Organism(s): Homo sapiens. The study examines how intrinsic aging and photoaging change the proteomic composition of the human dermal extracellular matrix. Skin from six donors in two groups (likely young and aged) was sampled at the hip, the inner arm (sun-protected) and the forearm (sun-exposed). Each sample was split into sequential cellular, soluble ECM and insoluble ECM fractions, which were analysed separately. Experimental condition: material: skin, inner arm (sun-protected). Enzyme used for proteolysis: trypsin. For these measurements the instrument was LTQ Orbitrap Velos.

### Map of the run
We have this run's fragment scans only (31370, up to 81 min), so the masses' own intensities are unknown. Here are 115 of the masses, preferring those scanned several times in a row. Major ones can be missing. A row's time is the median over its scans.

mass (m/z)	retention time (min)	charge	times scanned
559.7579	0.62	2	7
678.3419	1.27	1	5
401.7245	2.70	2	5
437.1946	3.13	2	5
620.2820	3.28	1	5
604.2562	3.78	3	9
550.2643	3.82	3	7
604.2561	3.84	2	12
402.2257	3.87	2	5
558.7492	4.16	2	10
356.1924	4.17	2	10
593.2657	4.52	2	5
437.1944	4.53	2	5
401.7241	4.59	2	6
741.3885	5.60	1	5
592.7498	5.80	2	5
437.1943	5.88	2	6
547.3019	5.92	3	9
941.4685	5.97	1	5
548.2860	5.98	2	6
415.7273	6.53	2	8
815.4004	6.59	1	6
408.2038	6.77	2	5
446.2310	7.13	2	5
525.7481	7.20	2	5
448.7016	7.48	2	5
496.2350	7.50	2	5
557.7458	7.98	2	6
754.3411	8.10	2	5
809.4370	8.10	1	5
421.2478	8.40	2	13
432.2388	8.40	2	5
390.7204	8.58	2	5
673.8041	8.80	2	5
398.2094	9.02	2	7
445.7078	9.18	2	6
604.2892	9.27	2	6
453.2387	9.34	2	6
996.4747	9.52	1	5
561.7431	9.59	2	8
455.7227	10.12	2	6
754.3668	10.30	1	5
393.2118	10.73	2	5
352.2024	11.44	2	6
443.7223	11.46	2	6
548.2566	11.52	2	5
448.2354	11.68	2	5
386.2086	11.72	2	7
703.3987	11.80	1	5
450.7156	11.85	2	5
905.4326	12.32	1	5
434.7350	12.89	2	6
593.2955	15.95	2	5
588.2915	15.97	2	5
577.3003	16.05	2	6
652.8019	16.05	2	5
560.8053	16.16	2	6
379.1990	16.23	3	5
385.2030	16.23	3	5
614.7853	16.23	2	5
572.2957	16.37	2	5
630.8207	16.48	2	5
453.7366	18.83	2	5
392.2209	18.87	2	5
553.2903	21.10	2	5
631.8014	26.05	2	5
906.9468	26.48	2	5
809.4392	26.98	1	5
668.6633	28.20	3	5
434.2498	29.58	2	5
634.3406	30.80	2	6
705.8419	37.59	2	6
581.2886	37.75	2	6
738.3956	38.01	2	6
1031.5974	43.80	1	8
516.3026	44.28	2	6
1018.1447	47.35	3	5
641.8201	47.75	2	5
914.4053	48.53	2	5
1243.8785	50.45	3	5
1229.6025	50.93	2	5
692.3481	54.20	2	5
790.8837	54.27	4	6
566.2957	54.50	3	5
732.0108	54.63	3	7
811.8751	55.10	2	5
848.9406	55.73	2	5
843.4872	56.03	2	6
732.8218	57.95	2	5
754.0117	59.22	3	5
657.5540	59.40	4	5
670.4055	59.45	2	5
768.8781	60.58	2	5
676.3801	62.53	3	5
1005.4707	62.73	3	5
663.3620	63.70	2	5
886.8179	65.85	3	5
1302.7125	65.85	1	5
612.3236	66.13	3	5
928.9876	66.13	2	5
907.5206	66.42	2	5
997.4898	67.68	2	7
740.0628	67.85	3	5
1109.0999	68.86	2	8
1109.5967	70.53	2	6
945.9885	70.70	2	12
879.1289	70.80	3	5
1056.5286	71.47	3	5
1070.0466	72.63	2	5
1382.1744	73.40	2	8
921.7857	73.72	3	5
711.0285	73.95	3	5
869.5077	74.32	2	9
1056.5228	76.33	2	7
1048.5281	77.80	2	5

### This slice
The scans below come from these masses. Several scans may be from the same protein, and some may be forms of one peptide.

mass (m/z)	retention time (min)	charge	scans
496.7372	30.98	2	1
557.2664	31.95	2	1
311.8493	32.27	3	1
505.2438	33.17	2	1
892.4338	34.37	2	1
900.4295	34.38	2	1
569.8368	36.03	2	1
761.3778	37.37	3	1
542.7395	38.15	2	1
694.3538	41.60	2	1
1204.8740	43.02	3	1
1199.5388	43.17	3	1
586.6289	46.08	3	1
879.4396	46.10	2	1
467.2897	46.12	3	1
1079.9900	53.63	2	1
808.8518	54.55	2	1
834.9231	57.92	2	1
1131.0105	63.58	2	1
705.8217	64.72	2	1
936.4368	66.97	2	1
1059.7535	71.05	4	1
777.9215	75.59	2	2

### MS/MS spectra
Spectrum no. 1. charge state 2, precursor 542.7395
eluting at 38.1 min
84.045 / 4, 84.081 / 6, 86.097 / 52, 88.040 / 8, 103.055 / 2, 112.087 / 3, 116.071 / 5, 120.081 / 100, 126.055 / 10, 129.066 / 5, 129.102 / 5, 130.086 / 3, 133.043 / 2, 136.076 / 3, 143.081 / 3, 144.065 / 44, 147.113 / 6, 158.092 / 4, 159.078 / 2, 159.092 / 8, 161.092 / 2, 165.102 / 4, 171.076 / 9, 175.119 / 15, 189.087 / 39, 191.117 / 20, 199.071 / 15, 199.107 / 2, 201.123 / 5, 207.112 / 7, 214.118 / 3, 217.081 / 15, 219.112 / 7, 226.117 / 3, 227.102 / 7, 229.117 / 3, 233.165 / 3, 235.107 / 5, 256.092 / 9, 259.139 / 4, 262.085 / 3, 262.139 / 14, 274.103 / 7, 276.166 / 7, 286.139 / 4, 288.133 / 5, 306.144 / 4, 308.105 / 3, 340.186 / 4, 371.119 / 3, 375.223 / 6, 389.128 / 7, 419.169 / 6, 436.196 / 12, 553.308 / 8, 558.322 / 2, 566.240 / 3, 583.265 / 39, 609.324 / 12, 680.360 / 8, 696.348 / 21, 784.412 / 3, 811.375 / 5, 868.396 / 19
Assignments:
- 175.12: y1
- 276.17: y2
- 436.20: y3
- 583.27: y4
- 696.35: y5
- 811.38: y6
- 868.40: y7
- 217.08: b2
- 274.10: b3
- 389.13: b4
- 158.09: y1-NH3
- 259.14: y2-NH3
- 419.17: y3-NH3
- 566.24: y4-NH3
- 199.07: b2-H2O
- 256.09: b3-H2O
- 371.12: b4-H2O
- 88.04: a1
- 189.09: a2
- 159.08: TG internal
- 201.12: DI-CO internal
- 229.12: DI internal
- 262.09: C[Carbamidomethyl]T internal
- 286.14: GDI internal
- 308.11: FC[Carbamidomethyl] internal
- 86.10: imm L/I
- 112.09: imm R-NH3
- 120.08: imm F
- 133.04: imm C(cam)
Peptide: DTGDIFC[Carbamidomethyl]TR
Confidence: confident, 99%
Protein: Desmocollin-1 (DSC1, Q08554)

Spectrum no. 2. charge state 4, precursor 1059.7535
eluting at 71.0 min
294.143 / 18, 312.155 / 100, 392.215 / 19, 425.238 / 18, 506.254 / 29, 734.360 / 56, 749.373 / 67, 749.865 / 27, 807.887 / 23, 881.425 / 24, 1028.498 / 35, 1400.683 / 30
Assignments:
- 392.22: y4
- 506.25: y5
- 734.36: y7
- 881.43: y8
- 1028.50: y9
- 1400.68: y12
- 749.37: y13^2
- 312.16: b3-H2O
- 425.24: b4-H2O
Peptide: EVTIC[Carbamidomethyl]QNNEDFAVLKPVDPDGPENGPPFQFFLDNSASK
Confidence: possible, 60%
Protein: Desmocollin-1 (DSC1, Q08554), if the peptide is right

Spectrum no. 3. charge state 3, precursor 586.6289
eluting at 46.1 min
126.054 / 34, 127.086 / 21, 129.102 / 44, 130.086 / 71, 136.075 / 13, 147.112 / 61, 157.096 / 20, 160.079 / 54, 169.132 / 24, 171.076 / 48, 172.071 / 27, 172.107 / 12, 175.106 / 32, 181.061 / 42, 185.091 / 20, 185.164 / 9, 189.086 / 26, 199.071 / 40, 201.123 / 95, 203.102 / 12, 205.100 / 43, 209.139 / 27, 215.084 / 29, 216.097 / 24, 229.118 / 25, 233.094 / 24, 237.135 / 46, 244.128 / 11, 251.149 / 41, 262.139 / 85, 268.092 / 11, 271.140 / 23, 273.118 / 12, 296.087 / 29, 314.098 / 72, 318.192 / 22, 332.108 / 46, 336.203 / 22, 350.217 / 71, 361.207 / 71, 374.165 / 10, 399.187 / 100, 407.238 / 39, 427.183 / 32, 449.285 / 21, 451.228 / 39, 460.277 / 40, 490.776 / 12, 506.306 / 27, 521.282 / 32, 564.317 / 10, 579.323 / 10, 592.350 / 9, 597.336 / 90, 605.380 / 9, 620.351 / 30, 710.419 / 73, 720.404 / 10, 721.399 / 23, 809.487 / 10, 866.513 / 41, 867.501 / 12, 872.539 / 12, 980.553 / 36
Assignments:
- 147.11: y1
- 262.14: y2
- 361.21: y3
- 460.28: y4
- 597.34: y5
- 710.42: y6
- 809.49: y7
- 866.51: y8
- 980.55: y9
- 490.78: y9^2
- 332.11: b3
- 129.10: y1-H2O
- 130.09: y1-NH3
- 244.13: y2-H2O
- 579.32: y5-H2O
- 199.07: b2-H2O
- 314.10: b3-H2O
- 427.18: b4-H2O
- 189.09: a2
- 271.14: NGV internal
- 273.12: TNG internal
- 336.20: HVV internal
- 350.22: VIH internal
- 374.17: TTNG internal
- 407.24: GVIH internal
- 449.29: VIHV internal
- 451.23: HVVD internal
Peptide: ESDIMTTNGVIHVVDK
Confidence: confident, 99%
Protein: Periostin (POSTN, Q15063)

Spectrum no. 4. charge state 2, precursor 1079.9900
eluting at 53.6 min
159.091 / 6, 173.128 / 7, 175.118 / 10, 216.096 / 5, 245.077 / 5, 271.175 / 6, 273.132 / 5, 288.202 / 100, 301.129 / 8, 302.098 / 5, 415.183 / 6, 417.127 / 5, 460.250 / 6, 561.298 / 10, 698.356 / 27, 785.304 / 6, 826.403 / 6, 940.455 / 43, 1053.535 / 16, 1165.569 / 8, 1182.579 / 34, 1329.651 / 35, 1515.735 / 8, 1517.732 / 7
Assignments:
- 175.12: y1
- 288.20: y2
- 460.25: y4
- 561.30: y5
- 698.36: y6
- 940.46: y8
- 1053.54: y9
- 1182.58: y10
- 1329.65: y11
- 1515.74: y12
- 415.18: b4
- 271.18: y2-NH3
- 245.08: DE internal
- 273.13: NW-CO internal
- 301.13: NW internal
- 302.10: GDE internal
- 417.13: GDED internal
- 159.09: imm W
Peptide: LGDEDNWFEINQHTGDLR
Confidence: confident, 99%
Protein: Desmocollin-1 (DSC1, Q08554)

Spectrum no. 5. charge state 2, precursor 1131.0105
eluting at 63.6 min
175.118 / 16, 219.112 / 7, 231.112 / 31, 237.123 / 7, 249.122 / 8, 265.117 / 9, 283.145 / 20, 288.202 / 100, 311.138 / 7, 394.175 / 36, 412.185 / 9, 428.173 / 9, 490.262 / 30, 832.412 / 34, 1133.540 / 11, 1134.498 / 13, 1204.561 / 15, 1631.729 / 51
Assignments:
- 175.12: y1
- 288.20: y2
- 490.26: y4
- 832.41: y7
- 1204.56: y10
- 1631.73: y14
- 249.12: b2
- 412.19: b3
- 231.11: b2-H2O
- 394.18: b3-H2O
- 219.11: FA internal
- 237.12: TY-CO internal
- 265.12: TY internal
- 283.15: YF-CO internal
- 311.14: YF internal
Peptide: FTYFAPSNEAWDNLDSDIR
Confidence: confident, 99%
Protein: Periostin (POSTN, Q15063)

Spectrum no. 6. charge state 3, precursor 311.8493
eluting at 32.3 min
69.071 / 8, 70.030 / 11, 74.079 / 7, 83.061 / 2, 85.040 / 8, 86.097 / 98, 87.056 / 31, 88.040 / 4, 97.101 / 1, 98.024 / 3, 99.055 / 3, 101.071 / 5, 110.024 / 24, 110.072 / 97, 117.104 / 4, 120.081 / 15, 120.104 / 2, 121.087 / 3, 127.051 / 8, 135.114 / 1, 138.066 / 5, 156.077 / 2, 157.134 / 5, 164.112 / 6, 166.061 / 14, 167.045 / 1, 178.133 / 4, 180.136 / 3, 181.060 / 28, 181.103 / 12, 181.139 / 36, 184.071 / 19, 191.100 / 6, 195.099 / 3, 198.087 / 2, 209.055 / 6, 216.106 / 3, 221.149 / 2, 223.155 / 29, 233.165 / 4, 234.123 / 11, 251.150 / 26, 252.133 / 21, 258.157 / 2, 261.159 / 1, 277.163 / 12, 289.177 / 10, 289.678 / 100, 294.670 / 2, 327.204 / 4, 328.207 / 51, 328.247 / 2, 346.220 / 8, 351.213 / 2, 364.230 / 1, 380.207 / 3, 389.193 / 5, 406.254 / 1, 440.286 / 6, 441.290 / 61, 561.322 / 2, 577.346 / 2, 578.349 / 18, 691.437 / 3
Assignments:
- 181.14: y1
- 328.21: y2
- 441.29: y3
- 221.15: y3^2
- 578.35: y4
- 289.68: y4^2
- 691.44: y5
- 346.22: y5^2
- 164.11: y1-NH3
- 561.32: y4-NH3
- 87.06: a1
- 223.16: IH-CO internal
- 233.17: IF-CO internal
- 251.15: IH internal
- 261.16: IF internal
- 86.10: imm L/I
- 110.07: imm H
- 120.08: imm F
Peptide: NGAIHIFR[Label:13C(6)]
Confidence: confident, 98%
Protein: Periostin (POSTN, Q15063)

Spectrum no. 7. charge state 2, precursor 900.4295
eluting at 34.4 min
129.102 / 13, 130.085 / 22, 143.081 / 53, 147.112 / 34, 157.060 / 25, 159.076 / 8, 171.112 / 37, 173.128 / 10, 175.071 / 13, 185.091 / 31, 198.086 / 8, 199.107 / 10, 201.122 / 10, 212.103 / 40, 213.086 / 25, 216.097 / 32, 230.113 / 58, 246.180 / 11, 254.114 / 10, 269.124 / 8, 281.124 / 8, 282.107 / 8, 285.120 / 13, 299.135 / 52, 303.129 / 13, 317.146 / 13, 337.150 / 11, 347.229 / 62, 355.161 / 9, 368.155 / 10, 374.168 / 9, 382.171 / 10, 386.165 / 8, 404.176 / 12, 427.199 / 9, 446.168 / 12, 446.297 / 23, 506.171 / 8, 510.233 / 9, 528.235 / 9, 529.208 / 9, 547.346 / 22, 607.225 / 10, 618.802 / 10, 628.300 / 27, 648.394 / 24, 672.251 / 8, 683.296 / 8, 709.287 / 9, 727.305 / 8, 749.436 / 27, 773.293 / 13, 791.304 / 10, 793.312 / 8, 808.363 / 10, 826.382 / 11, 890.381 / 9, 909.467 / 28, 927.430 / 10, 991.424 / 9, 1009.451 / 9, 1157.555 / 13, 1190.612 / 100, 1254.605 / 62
Assignments:
- 147.11: y1
- 246.18: y2
- 347.23: y3
- 446.30: y4
- 547.35: y5
- 648.39: y6
- 749.44: y7
- 909.47: y8
- 1157.56: y10
- 1254.61: y11
- 143.08: b2
- 230.11: b3
- 317.15: b4
- 129.10: y1-H2O
- 130.09: y1-NH3
- 1190.61: y11-CH4SO
- 618.80: y11-H2O^2
- 212.10: b3-H2O
- 299.14: b4-H2O
- 427.20: b5-H2O
- 528.24: b6-H2O
- 157.06: SS-H2O internal
- 159.08: AS internal
- 171.11: TP-CO internal
- 173.13: TV-CO internal
- 175.07: SS internal
- 198.09: SQ-H2O internal
- 199.11: TP internal
- 201.12: TV internal
- 216.10: SQ internal
- 285.12: SSQ-H2O internal
- 303.13: SSQ internal
- 374.17: ASSQ internal
- 404.18: SSQT internal
- 506.17: PTM[Oxidation]C[Carbamidomethyl] internal
- 607.23: PTM[Oxidation]C[Carbamidomethyl]T internal
Peptide: AASSQTPTM[Oxidation]C[Carbamidomethyl]TTTVTVK
Confidence: confident, 99%
Protein: Desmocollin-1 (DSC1, Q08554)

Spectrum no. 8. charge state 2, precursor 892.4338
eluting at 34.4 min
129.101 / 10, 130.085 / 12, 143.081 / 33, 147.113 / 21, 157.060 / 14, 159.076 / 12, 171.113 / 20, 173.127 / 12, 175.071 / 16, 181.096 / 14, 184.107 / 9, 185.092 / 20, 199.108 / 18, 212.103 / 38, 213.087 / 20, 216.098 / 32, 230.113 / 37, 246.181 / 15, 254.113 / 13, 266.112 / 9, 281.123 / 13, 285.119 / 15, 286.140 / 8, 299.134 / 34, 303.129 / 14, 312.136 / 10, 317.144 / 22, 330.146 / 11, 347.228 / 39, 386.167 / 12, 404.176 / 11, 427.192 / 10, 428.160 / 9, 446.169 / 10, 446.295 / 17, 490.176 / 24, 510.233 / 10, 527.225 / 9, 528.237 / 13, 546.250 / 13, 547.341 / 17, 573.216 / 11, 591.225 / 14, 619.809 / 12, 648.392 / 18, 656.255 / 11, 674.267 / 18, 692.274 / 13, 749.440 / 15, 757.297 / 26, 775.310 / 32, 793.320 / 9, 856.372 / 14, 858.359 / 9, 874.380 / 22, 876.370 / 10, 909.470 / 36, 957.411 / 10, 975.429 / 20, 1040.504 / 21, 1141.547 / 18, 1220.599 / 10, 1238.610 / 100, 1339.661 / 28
Relative to scan 7, the neutral mass is about 15.99 Da lighter. Recurring here: that scan's y1, y2, y3, y4, y5, y6, y7 and y8. Shifted by that mass: that scan's y10 to 1141.55, y11 to 1238.61.
Assignments:
- 147.11: y1
- 246.18: y2
- 347.23: y3
- 446.30: y4
- 547.34: y5
- 648.39: y6
- 749.44: y7
- 909.47: y8
- 1040.50: y9
- 1141.55: y10
- 1238.61: y11
- 619.81: y11^2
- 1339.66: y12
- 143.08: b2
- 230.11: b3
- 317.14: b4
- 546.25: b6
- 129.10: y1-H2O
- 130.09: y1-NH3
- 1220.60: y11-H2O
- 212.10: b3-H2O
- 299.13: b4-H2O
- 427.19: b5-H2O
- 528.24: b6-H2O
- 858.36: b9-NH3
- 157.06: SS-H2O internal
- 159.08: AS internal
- 171.11: TP-CO internal
- 175.07: SS internal
- 181.10: TP-H2O internal
- 199.11: TP internal
- 216.10: SQ internal
- 285.12: SSQ-H2O internal
- 303.13: SSQ internal
- 312.14: PTM-H2O internal
- 330.15: PTM internal
- 404.18: SSQT internal
- 490.18: PTMC[Carbamidomethyl] internal
- 591.23: PTMC[Carbamidomethyl]T internal
- 692.27: PTMC[Carbamidomethyl]TT internal
Peptide: AASSQTPTMC[Carbamidomethyl]TTTVTVK
Confidence: confident, 99%
Protein: Desmocollin-1 (DSC1, Q08554)

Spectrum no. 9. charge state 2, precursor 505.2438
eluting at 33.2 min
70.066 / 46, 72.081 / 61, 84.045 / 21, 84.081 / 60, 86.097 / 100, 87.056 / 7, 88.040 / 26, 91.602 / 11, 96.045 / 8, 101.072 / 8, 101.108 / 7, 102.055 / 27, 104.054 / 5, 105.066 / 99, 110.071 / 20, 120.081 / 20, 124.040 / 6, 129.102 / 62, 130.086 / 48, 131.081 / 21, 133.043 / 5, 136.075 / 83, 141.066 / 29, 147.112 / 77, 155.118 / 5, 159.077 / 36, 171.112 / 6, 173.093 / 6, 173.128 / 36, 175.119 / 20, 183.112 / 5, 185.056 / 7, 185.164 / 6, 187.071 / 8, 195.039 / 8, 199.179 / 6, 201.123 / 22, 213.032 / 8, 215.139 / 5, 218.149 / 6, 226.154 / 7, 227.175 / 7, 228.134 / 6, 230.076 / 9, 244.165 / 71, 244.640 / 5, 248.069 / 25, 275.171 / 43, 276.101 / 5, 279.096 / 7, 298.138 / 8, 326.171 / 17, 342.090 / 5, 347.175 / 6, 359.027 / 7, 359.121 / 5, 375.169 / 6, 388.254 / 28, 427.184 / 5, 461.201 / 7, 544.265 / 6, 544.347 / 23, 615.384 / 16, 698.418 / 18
Assignments:
- 147.11: y1
- 218.15: y2
- 275.17: y3
- 388.25: y4
- 244.17: y5^2
- 544.35: y6
- 615.38: y7
- 248.07: b2
- 129.10: y1-H2O
- 130.09: y1-NH3
- 201.12: y2-NH3
- 698.42: y8-CH4SO
- 228.13: AGV internal
- 276.10: M[Oxidation]AG internal
- 375.17: M[Oxidation]AGV internal
- 72.08: imm V
- 84.08: imm K-NH3
- 86.10: imm L/I
- 101.11: imm K
- 104.05: imm M
- 133.04: imm C(cam)
Peptide: SC[Carbamidomethyl]M[Oxidation]AGVLGAK
Confidence: confident, 99%
Protein: Fibulin-2 (FBLN2, P98095)

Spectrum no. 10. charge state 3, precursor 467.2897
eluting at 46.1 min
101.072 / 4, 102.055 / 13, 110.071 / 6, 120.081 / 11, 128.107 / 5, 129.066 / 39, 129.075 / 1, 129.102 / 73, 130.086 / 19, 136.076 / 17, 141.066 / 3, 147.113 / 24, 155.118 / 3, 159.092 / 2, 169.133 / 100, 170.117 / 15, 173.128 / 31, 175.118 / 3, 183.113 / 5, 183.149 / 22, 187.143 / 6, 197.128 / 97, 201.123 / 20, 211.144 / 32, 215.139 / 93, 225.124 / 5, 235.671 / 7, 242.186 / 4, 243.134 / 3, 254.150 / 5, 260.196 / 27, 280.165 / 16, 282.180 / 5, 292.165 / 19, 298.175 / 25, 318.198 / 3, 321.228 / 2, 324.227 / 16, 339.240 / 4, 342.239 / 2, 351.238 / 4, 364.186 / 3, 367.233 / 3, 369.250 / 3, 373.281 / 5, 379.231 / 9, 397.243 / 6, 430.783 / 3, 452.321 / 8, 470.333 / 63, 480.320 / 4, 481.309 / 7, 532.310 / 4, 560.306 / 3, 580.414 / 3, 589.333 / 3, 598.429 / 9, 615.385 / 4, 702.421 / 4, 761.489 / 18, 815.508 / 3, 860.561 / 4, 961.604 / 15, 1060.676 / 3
Assignments:
- 147.11: y1
- 260.20: y2
- 373.28: y3
- 187.14: y3^2
- 470.33: y4
- 235.67: y4^2
- 598.43: y5
- 761.49: y6
- 860.56: y7
- 430.78: y7^2
- 961.60: y8
- 481.31: y8^2
- 1060.68: y9
- 243.13: b2
- 129.10: y1-H2O
- 130.09: y1-NH3
- 242.19: y2-H2O
- 452.32: y4-H2O
- 225.12: b2-H2O
- 102.06: a1
- 215.14: a2
- 280.17: PVT-H2O internal
- 298.18: PVT internal
- 324.23: PII internal
- 339.24: KPI internal
- 364.19: TVY internal
- 397.24: PVTV internal
- 560.31: PVTVY internal
- 136.08: imm Y
Peptide: EIPVTVYKPIIK
Confidence: confident, 99%
Protein: a variant or close relative of Periostin (POSTN, Q15063)

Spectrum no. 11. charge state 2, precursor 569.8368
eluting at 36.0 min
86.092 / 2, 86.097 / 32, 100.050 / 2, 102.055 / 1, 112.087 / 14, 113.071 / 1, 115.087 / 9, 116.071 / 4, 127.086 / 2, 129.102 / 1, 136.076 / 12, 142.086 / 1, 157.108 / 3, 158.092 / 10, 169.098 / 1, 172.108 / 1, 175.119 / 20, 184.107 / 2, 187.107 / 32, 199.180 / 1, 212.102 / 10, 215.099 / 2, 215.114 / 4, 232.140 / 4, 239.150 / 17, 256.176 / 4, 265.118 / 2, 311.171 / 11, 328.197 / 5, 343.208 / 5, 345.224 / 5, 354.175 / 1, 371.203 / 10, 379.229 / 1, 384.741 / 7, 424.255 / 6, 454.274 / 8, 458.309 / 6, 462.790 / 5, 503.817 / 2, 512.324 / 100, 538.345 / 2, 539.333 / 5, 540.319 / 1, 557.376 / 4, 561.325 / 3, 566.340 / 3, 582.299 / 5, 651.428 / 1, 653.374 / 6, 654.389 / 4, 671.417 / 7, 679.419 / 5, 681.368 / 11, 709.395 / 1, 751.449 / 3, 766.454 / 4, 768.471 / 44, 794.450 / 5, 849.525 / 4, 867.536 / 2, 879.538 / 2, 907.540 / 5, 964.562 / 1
Assignments:
- 175.12: y1
- 232.14: y2
- 345.22: y3
- 458.31: y4
- 557.38: y5
- 671.42: y6
- 768.47: y7
- 384.74: y7^2
- 462.79: y8^2
- 512.32: y9^2
- 215.10: b2
- 371.20: b3
- 582.30: b5
- 681.37: b6
- 794.45: b7
- 907.54: b8
- 454.27: b8^2
- 964.56: b9
- 157.11: y1-H2O
- 158.09: y1-NH3
- 215.11: y2-NH3
- 328.20: y3-NH3
- 654.39: y6-NH3
- 751.45: y7-NH3
- 354.18: b3-NH3
- 187.11: a2
- 343.21: a3
- 653.37: a6
- 766.45: a7
- 879.54: a8
- 561.33: prec-NH3^2
- 184.11: PN-CO internal
- 212.10: PN internal
- 256.18: VR internal
- 311.17: PNV internal
- 424.26: PNVI internal
- 86.10: imm L/I
- 112.09: imm R-NH3
Peptide: DVRPNVILGR
Confidence: confident, 99%
Protein: Desmocollin-1 (DSC1, Q08554)

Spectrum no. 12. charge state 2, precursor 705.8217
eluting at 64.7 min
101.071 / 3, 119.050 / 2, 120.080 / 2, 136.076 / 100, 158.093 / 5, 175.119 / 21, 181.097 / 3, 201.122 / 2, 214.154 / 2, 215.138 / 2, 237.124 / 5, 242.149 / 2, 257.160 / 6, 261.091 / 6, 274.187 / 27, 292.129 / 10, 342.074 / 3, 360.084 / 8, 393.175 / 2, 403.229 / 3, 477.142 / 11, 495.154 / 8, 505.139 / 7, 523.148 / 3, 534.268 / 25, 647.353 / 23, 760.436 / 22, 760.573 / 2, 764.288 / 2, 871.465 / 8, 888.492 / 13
Assignments:
- 175.12: y1
- 274.19: y2
- 403.23: y3
- 534.27: y4
- 647.35: y5
- 760.44: y6
- 888.49: y7
- 360.08: b3
- 523.15: b4
- 764.29: b6
- 158.09: y1-NH3
- 257.16: y2-NH3
- 871.47: y7-NH3
- 342.07: b3-H2O
- 505.14: b4-H2O
- 495.15: a4
- 214.15: QL-CO internal
- 242.15: QL internal
- 261.09: ME internal
- 292.13: YQ internal
- 393.18: TYQ internal
- 101.07: imm Q
- 136.08: imm Y
Peptide: C[Pyro-carbamidomethyl]DTYQLIMEVR
Confidence: likely, 70%
Protein: Desmocollin-1 (DSC1, Q08554), if the peptide is right

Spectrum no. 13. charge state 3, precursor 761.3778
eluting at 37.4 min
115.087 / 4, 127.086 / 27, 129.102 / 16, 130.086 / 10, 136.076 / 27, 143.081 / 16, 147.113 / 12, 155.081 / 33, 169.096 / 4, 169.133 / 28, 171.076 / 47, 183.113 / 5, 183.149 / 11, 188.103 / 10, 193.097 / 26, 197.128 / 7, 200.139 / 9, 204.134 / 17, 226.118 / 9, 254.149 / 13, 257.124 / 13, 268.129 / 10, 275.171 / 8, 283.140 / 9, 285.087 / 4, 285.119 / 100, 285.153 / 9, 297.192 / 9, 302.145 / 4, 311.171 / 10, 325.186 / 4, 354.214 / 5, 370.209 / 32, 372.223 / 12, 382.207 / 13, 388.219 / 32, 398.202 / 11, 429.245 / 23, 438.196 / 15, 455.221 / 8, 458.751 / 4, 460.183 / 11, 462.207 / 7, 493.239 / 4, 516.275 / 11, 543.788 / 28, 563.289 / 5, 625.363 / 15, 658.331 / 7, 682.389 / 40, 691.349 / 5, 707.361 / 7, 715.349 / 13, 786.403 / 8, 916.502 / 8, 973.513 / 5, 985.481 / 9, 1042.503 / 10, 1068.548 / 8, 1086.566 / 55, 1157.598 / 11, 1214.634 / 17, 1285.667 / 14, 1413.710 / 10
Assignments: none made
Peptide: none found

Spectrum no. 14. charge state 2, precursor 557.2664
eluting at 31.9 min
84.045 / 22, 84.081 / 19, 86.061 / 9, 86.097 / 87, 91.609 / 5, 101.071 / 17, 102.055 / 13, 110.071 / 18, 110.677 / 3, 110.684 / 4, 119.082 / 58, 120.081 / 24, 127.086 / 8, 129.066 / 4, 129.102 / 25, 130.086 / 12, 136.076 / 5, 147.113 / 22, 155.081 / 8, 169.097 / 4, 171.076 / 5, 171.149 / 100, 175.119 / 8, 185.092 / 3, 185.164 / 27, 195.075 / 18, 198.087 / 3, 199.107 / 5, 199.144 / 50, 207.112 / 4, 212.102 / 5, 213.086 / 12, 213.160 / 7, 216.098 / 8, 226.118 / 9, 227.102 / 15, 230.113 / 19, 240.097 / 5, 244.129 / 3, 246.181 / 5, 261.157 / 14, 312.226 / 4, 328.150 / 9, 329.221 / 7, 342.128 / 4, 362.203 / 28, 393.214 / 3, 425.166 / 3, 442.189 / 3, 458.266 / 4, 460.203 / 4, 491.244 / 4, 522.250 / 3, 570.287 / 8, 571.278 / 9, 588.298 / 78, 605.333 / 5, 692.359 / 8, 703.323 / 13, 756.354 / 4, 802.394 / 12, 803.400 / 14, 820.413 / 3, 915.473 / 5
Assignments:
- 147.11: y1
- 246.18: y2
- 393.21: y3
- 522.25: y4
- 756.35: y6
- 230.11: b2
- 129.10: y1-H2O
- 130.09: y1-NH3
- 692.36: y6-CH4SO
- 820.41: y7-CH4SO
- 212.10: b2-H2O
- 213.09: b2-NH3
- 84.05: imm E-H2O
- 84.08: imm K-NH3
- 101.07: imm Q
- 102.06: imm E
- 120.08: imm F
Peptide: TQQSFEM[Oxidation]VK
Confidence: probable, 90%
Protein: Desmocollin-1 (DSC1, Q08554)
Another precursor seems to contribute: VVIVDPETNK/2 at m/z 557.31, with b2 199.14, y2 261.16, b3 312.23, y3 362.20, y4 491.24, y5 588.30, y6 703.32, y7 802.39, y8 915.47

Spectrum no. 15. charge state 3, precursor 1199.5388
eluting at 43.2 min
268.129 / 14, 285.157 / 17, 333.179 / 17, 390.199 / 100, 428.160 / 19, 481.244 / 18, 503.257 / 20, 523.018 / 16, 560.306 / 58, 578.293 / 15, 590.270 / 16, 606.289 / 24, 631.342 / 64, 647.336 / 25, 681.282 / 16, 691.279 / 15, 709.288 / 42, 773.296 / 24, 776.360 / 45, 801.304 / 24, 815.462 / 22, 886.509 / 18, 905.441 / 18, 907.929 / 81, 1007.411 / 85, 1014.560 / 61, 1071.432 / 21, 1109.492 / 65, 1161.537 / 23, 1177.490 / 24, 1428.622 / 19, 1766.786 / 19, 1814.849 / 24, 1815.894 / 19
Assignments:
- 333.18: y3
- 390.20: y4
- 560.31: y6
- 631.34: y7
- 815.46: y9
- 886.51: y10
- 1014.56: y12
- 1814.85: y20
- 907.93: y20^2
- 709.29: b8
- 1007.41: b11
- 1177.49: b13
- 691.28: b8-H2O
- 268.13: P[Oxidation]GP internal
- 285.16: GVGA internal
- 428.16: P[Oxidation]GPC[Carbamidomethyl] internal
- 590.27: PGHP[Oxidation]GQ internal
Peptide: GSEGSPGHP[Oxidation]GQP[Oxidation]GPP[Oxidation]GPP[Oxidation]GAP[Oxidation]GPC[Carbamidomethyl]C[Carbamidomethyl]GGVGAAAIAGIGGEK
Confidence: unlikely, 20%
Also possible: GSEGSPGHP[Oxidation]GQP[Oxidation]GPPGP[Oxidation]P[Oxidation]GAP[Oxidation]GPC[Carbamidomethyl]C[Carbamidomethyl]GGVGAAAIAGIGGEK (unlikely, 10%)
The peaks do not settle the modification site.
Protein: Collagen alpha-1(III) chain (COL3A1, P02461), if the peptide is right

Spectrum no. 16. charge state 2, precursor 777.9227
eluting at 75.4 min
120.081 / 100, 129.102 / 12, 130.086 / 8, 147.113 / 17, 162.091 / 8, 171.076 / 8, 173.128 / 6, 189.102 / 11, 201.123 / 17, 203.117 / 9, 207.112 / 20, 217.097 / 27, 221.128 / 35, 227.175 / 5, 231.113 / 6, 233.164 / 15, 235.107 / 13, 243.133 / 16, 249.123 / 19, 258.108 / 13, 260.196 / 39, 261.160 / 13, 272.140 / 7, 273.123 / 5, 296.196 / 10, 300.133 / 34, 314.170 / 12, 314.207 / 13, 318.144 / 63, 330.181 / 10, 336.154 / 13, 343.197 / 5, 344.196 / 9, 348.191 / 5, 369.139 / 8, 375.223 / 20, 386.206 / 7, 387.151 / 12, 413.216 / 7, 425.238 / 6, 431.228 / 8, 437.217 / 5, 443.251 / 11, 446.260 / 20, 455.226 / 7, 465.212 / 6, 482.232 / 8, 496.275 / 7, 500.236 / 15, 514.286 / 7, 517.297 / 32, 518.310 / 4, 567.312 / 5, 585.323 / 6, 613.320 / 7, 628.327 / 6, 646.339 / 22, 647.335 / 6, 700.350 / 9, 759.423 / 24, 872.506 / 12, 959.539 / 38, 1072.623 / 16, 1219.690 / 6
Assignments:
- 147.11: y1
- 260.20: y2
- 375.22: y3
- 446.26: y4
- 517.30: y5
- 646.34: y6
- 759.42: y7
- 872.51: y8
- 959.54: y9
- 1072.62: y10
- 1219.69: y11
- 235.11: b2
- 336.15: b3
- 129.10: y1-H2O
- 130.09: y1-NH3
- 628.33: y6-H2O
- 217.10: b2-H2O
- 318.14: b3-H2O
- 465.21: b4-H2O
- 207.11: a2
- 173.13: LS-CO internal
- 201.12: LS internal
- 221.13: TF-CO internal
- 227.18: LL internal
- 231.11: TF-H2O internal
- 233.16: FL-CO internal
- 243.13: LE internal
- 249.12: TF internal
- 258.11: AAD internal
- 261.16: FL internal
- 296.20: LSL-H2O internal
- 314.17: LEA internal
- 314.21: LSL internal
- 330.18: FLS-H2O internal
- 348.19: FLS internal
- 387.15: EAAD internal
- 443.25: SLLE internal
- 120.08: imm F
Peptide: FSTFLSLLEAADLK
Confidence: confident, 99%
Protein: Periostin (POSTN, Q15063)

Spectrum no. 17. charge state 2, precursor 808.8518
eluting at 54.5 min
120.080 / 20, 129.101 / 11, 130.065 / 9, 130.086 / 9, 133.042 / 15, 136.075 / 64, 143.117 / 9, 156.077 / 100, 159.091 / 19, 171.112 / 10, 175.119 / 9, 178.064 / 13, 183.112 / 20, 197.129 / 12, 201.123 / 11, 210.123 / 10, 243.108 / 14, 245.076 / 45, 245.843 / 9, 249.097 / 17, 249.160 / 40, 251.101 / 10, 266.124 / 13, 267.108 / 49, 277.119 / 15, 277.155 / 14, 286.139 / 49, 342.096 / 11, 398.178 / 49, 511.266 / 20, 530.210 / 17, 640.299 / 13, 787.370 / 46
Relative to scan 4, this peptide measures about 542.28 Da lighter. Moved by the same mass: that scan's y6 to 156.08 (y1 here), y8 to 398.18 (y3 here), y9 to 511.27 (y4 here), y10 to 640.30 (y5 here), y11 to 787.37 (y6 here).
Assignments:
- 156.08: y1
- 398.18: y3
- 511.27: y4
- 640.30: y5
- 787.37: y6
- 171.11: b2
- 286.14: b3
- 530.21: b5
- 266.12: y2-H2O
- 267.11: y2-NH3
- 143.12: a2
- 243.11: NQ internal
- 245.08: DE internal
- 277.12: FE internal
- 120.08: imm F
- 159.09: imm W
Peptide: LGDEDNWFEINQH
Confidence: confident, 99%
Protein: Desmocollin-1 (DSC1, Q08554)

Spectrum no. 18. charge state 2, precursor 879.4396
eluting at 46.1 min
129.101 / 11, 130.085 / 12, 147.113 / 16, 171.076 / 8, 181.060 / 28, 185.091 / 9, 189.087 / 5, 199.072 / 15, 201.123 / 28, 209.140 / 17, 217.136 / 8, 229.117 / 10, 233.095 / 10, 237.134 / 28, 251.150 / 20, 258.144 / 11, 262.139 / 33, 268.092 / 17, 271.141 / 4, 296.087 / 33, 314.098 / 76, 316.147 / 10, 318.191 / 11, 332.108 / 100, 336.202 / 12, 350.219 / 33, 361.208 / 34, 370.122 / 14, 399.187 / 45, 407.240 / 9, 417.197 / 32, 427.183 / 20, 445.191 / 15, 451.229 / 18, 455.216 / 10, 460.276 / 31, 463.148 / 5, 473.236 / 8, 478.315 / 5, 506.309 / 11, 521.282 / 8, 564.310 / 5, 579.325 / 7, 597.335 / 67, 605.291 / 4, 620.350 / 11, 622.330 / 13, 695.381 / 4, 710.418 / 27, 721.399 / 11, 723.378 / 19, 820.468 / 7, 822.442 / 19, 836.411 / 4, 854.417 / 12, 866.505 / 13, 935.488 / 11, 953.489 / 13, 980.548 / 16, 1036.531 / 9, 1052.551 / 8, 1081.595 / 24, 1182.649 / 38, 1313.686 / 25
Same neutral mass as scan 3, at another charge and at about the same time. The peaks in common include scan 3's y1, y2, y3, y4, y5, y6, y8 and y9.
Assignments:
- 147.11: y1
- 262.14: y2
- 361.21: y3
- 460.28: y4
- 597.34: y5
- 710.42: y6
- 866.51: y8
- 980.55: y9
- 1081.60: y10
- 1182.65: y11
- 1313.69: y12
- 332.11: b3
- 445.19: b4
- 129.10: y1-H2O
- 130.09: y1-NH3
- 579.33: y5-H2O
- 199.07: b2-H2O
- 314.10: b3-H2O
- 427.18: b4-H2O
- 189.09: a2
- 417.20: a4
- 201.12: DI-CO internal
- 209.14: HV-CO internal
- 229.12: DI internal
- 233.10: MT internal
- 237.13: HV internal
- 251.15: IH internal
- 271.14: NGV internal
- 316.15: SDI internal
- 336.20: HVV internal
- 350.22: VIH internal
- 407.24: GVIH internal
- 451.23: HVVD internal
Peptide: ESDIMTTNGVIHVVDK
Confidence: confident, 99%
Protein: Periostin (POSTN, Q15063)

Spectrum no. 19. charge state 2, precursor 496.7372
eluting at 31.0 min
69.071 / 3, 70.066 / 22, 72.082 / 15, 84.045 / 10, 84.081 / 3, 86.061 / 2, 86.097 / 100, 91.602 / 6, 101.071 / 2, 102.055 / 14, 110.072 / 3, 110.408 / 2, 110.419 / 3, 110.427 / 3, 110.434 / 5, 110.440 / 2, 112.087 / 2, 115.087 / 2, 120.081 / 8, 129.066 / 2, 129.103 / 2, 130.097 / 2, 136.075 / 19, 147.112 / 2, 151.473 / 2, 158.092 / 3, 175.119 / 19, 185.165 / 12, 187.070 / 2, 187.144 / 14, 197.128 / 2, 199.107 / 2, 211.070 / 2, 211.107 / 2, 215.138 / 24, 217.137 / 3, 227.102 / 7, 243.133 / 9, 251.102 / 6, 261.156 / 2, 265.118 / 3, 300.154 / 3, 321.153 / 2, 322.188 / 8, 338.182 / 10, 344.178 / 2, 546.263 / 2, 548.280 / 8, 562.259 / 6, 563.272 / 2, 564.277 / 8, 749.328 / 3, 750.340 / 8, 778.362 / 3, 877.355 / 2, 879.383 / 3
Assignments:
- 175.12: y1
- 322.19: y2
- 564.28: y4
- 750.34: y6
- 879.38: y7
- 243.13: b2
- 300.15: b3
- 158.09: y1-NH3
- 546.26: y4-H2O
- 215.14: a2
- 187.07: EG internal
- 70.07: imm P
- 84.05: imm E-H2O
- 86.10: imm L/I
- 102.06: imm E
- 112.09: imm R-NH3
- 120.08: imm F
Peptide: IEGEP[Oxidation]EFR
Confidence: likely, 65%
Protein: Periostin (POSTN, Q15063), if the peptide is right

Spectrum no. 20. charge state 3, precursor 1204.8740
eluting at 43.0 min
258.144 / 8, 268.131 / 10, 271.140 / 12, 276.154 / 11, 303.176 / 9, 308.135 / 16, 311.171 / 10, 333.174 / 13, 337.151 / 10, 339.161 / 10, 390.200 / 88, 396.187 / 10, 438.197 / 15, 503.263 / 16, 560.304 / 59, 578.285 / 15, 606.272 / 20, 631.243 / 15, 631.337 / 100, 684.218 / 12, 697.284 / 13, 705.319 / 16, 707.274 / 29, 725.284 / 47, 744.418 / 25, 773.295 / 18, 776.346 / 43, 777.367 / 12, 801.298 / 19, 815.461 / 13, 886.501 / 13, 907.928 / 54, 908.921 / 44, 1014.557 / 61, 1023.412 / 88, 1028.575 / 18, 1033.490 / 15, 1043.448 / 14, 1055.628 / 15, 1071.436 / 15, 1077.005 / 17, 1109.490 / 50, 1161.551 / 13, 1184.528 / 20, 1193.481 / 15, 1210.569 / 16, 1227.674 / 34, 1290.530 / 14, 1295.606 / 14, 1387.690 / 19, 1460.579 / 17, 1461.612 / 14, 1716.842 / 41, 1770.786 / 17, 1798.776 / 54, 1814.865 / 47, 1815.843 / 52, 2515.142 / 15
Assignments:
- 276.15: y2
- 333.17: y3
- 390.20: y4
- 560.30: y6
- 631.34: y7
- 744.42: y8
- 815.46: y9
- 886.50: y10
- 1014.56: y12
- 1227.67: y15
- 1387.69: y16
- 1814.87: y20
- 907.93: y20^2
- 1077.01: y24^2
- 1210.57: y27^2
- 1295.61: y29^2
- 725.28: b8
- 1023.41: b11
- 1193.48: b13
- 1290.53: b14
- 1460.58: b16
- 1798.78: b20
- 258.14: y2-H2O
- 707.27: b8-H2O
- 697.28: a8
- 268.13: P[Oxidation]GP internal
- 271.14: GGVG internal
- 308.14: P[Oxidation]GH internal
- 396.19: QP[Oxidation]GP internal
- 438.20: P[Oxidation]GPP[Oxidation]G internal
Peptide: GSEGSP[Oxidation]GHP[Oxidation]GQP[Oxidation]GPP[Oxidation]GPP[Oxidation]GAP[Oxidation]GPC[Carbamidomethyl]C[Carbamidomethyl]GGVGAAAIAGIGGEK
Confidence: unlikely, 35%
Protein: Collagen alpha-1(III) chain (COL3A1, P02461), if the peptide is right

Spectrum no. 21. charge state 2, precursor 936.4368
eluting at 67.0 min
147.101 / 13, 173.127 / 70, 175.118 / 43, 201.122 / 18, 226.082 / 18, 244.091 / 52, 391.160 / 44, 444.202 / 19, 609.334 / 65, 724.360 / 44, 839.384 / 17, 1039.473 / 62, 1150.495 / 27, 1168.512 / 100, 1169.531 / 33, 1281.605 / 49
Assignments:
- 175.12: y1
- 609.33: y5
- 724.36: y6
- 839.38: y7
- 1039.47: y9
- 1168.51: y10
- 1281.61: y11
- 201.12: b2
- 444.20: b4
- 1150.50: y10-H2O
- 173.13: a2
- 244.09: QD internal
- 391.16: QDF internal
Peptide: SIQDFIEAEDDLSSFR
Confidence: confident, 99%
Protein: Periostin (POSTN, Q15063)

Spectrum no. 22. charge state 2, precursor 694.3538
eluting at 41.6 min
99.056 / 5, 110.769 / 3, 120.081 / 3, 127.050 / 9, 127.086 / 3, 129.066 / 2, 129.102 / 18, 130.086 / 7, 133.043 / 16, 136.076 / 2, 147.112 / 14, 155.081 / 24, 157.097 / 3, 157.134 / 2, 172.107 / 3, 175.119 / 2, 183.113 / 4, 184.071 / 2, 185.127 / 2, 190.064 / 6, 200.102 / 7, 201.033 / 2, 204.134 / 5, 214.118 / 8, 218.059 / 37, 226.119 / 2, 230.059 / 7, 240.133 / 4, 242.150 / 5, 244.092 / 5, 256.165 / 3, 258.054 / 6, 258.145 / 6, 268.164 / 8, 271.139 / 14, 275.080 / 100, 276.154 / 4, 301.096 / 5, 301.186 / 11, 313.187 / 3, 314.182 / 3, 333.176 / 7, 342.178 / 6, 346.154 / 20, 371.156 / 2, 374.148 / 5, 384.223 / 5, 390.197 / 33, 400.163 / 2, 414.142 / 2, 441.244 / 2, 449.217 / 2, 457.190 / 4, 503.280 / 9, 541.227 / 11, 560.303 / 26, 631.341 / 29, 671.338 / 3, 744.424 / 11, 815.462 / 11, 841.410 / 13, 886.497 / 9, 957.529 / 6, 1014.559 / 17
Assignments:
- 147.11: y1
- 276.15: y2
- 333.18: y3
- 390.20: y4
- 503.28: y5
- 560.30: y6
- 631.34: y7
- 744.42: y8
- 815.46: y9
- 886.50: y10
- 957.53: y11
- 1014.56: y12
- 218.06: b2
- 275.08: b3
- 374.15: b4
- 129.10: y1-H2O
- 130.09: y1-NH3
- 258.15: y2-H2O
- 133.04: a1
- 190.06: a2
- 346.15: a4
- 129.07: GA internal
- 157.10: GV internal
- 157.13: AI-CO internal
- 185.13: AI internal
- 200.10: GAA internal
- 214.12: GGV internal
- 242.15: IAG internal
- 244.09: GGE internal
- 256.17: AAI internal
- 271.14: GGVG internal
- 313.19: AIAG internal
Peptide: C[Carbamidomethyl]GGVGAAAIAGIGGEK
Confidence: confident, 99%
Protein: Collagen alpha-1(III) chain (COL3A1, P02461)

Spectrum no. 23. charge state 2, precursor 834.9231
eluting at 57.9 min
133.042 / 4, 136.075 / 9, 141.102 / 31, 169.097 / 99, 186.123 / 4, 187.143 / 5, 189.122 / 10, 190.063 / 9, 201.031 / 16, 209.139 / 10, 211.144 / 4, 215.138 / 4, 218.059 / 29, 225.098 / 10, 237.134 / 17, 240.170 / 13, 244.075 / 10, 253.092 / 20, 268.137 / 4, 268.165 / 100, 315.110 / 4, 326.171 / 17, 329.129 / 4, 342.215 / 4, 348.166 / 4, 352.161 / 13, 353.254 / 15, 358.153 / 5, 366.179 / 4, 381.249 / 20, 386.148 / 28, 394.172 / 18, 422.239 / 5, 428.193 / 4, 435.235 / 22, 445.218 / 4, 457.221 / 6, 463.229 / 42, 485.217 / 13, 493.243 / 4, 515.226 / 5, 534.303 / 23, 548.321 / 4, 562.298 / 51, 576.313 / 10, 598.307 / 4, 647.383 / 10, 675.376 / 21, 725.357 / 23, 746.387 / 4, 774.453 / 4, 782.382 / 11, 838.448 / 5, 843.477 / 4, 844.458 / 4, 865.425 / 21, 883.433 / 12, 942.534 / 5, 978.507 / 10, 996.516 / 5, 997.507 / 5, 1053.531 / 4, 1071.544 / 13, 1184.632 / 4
Assignments:
- 189.12: y2
- 746.39: y7
- 1071.54: y10
- 1184.63: y11
- 218.06: b2
- 315.11: b3
- 386.15: b4
- 485.22: b5
- 598.31: b6
- 1053.53: y10-H2O
- 190.06: a2
- 358.15: a4
- 457.22: a5
- 133.04: imm C(cam)
- 136.08: imm Y
Peptide: GC[Carbamidomethyl]PAVLPIDHVYGTLG
Confidence: probable, 90%
Protein: Periostin (POSTN, Q15063)

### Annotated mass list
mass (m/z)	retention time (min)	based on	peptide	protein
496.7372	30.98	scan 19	IEGEP[Oxidation]EFR (uncertain)	POSTN, if the peptide is right
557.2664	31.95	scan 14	TQQSFEM[Oxidation]VK	DSC1
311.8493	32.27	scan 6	NGAIHIFR[Label:13C(6)]	POSTN
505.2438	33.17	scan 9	SC[Carbamidomethyl]M[Oxidation]AGVLGAK	FBLN2
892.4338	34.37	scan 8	AASSQTPTMC[Carbamidomethyl]TTTVTVK	DSC1
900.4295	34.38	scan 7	AASSQTPTM[Oxidation]C[Carbamidomethyl]TTTVTVK	DSC1
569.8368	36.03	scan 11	DVRPNVILGR	DSC1
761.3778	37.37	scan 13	no label	-
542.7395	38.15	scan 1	DTGDIFC[Carbamidomethyl]TR	DSC1
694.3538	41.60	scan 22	C[Carbamidomethyl]GGVGAAAIAGIGGEK	COL3A1
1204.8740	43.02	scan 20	GSEGSP[Oxidation]GHP[Oxidation]GQP[Oxidation]GPP[Oxidation]GPP[Oxidation]GAP[Oxidation]GPC[Carbamidomethyl]C[Carbamidomethyl]GGVGAAAIAGIGGEK (only a guess)	COL3A1, if the peptide is right
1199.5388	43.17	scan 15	GSEGSPGHP[Oxidation]GQP[Oxidation]GPP[Oxidation]GPP[Oxidation]GAP[Oxidation]GPC[Carbamidomethyl]C[Carbamidomethyl]GGVGAAAIAGIGGEK (only a guess)	COL3A1, if the peptide is right
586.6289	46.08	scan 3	ESDIMTTNGVIHVVDK	POSTN
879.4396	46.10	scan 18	ESDIMTTNGVIHVVDK	POSTN
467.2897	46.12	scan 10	EIPVTVYKPIIK	a variant or close relative of POSTN
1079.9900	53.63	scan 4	LGDEDNWFEINQHTGDLR	DSC1
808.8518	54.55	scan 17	LGDEDNWFEINQH	DSC1
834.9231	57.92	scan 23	GC[Carbamidomethyl]PAVLPIDHVYGTLG	POSTN
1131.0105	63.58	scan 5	FTYFAPSNEAWDNLDSDIR	POSTN
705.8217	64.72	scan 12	C[Pyro-carbamidomethyl]DTYQLIMEVR (uncertain)	DSC1, if the peptide is right
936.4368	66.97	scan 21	SIQDFIEAEDDLSSFR	POSTN
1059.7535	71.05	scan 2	EVTIC[Carbamidomethyl]QNNEDFAVLKPVDPDGPENGPPFQFFLDNSASK (uncertain)	DSC1, if the peptide is right
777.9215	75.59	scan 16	FSTFLSLLEAADLK	POSTN

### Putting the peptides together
- Scans 1, 4, 7, 8, 11, 14 and 17: 6 peptides of Desmocollin-1 (DSC1, Q08554). These scans cover residues 190-198, 445-461, 511-528, 682-691 and 776-784 of its 894 residues. Scans 2 and 12 may belong here too.
- Scans 3, 5, 6, 10, 16, 18, 21 and 23: 7 peptides of Periostin (POSTN, Q15063) or of its close relatives. Scan 19 may belong here too.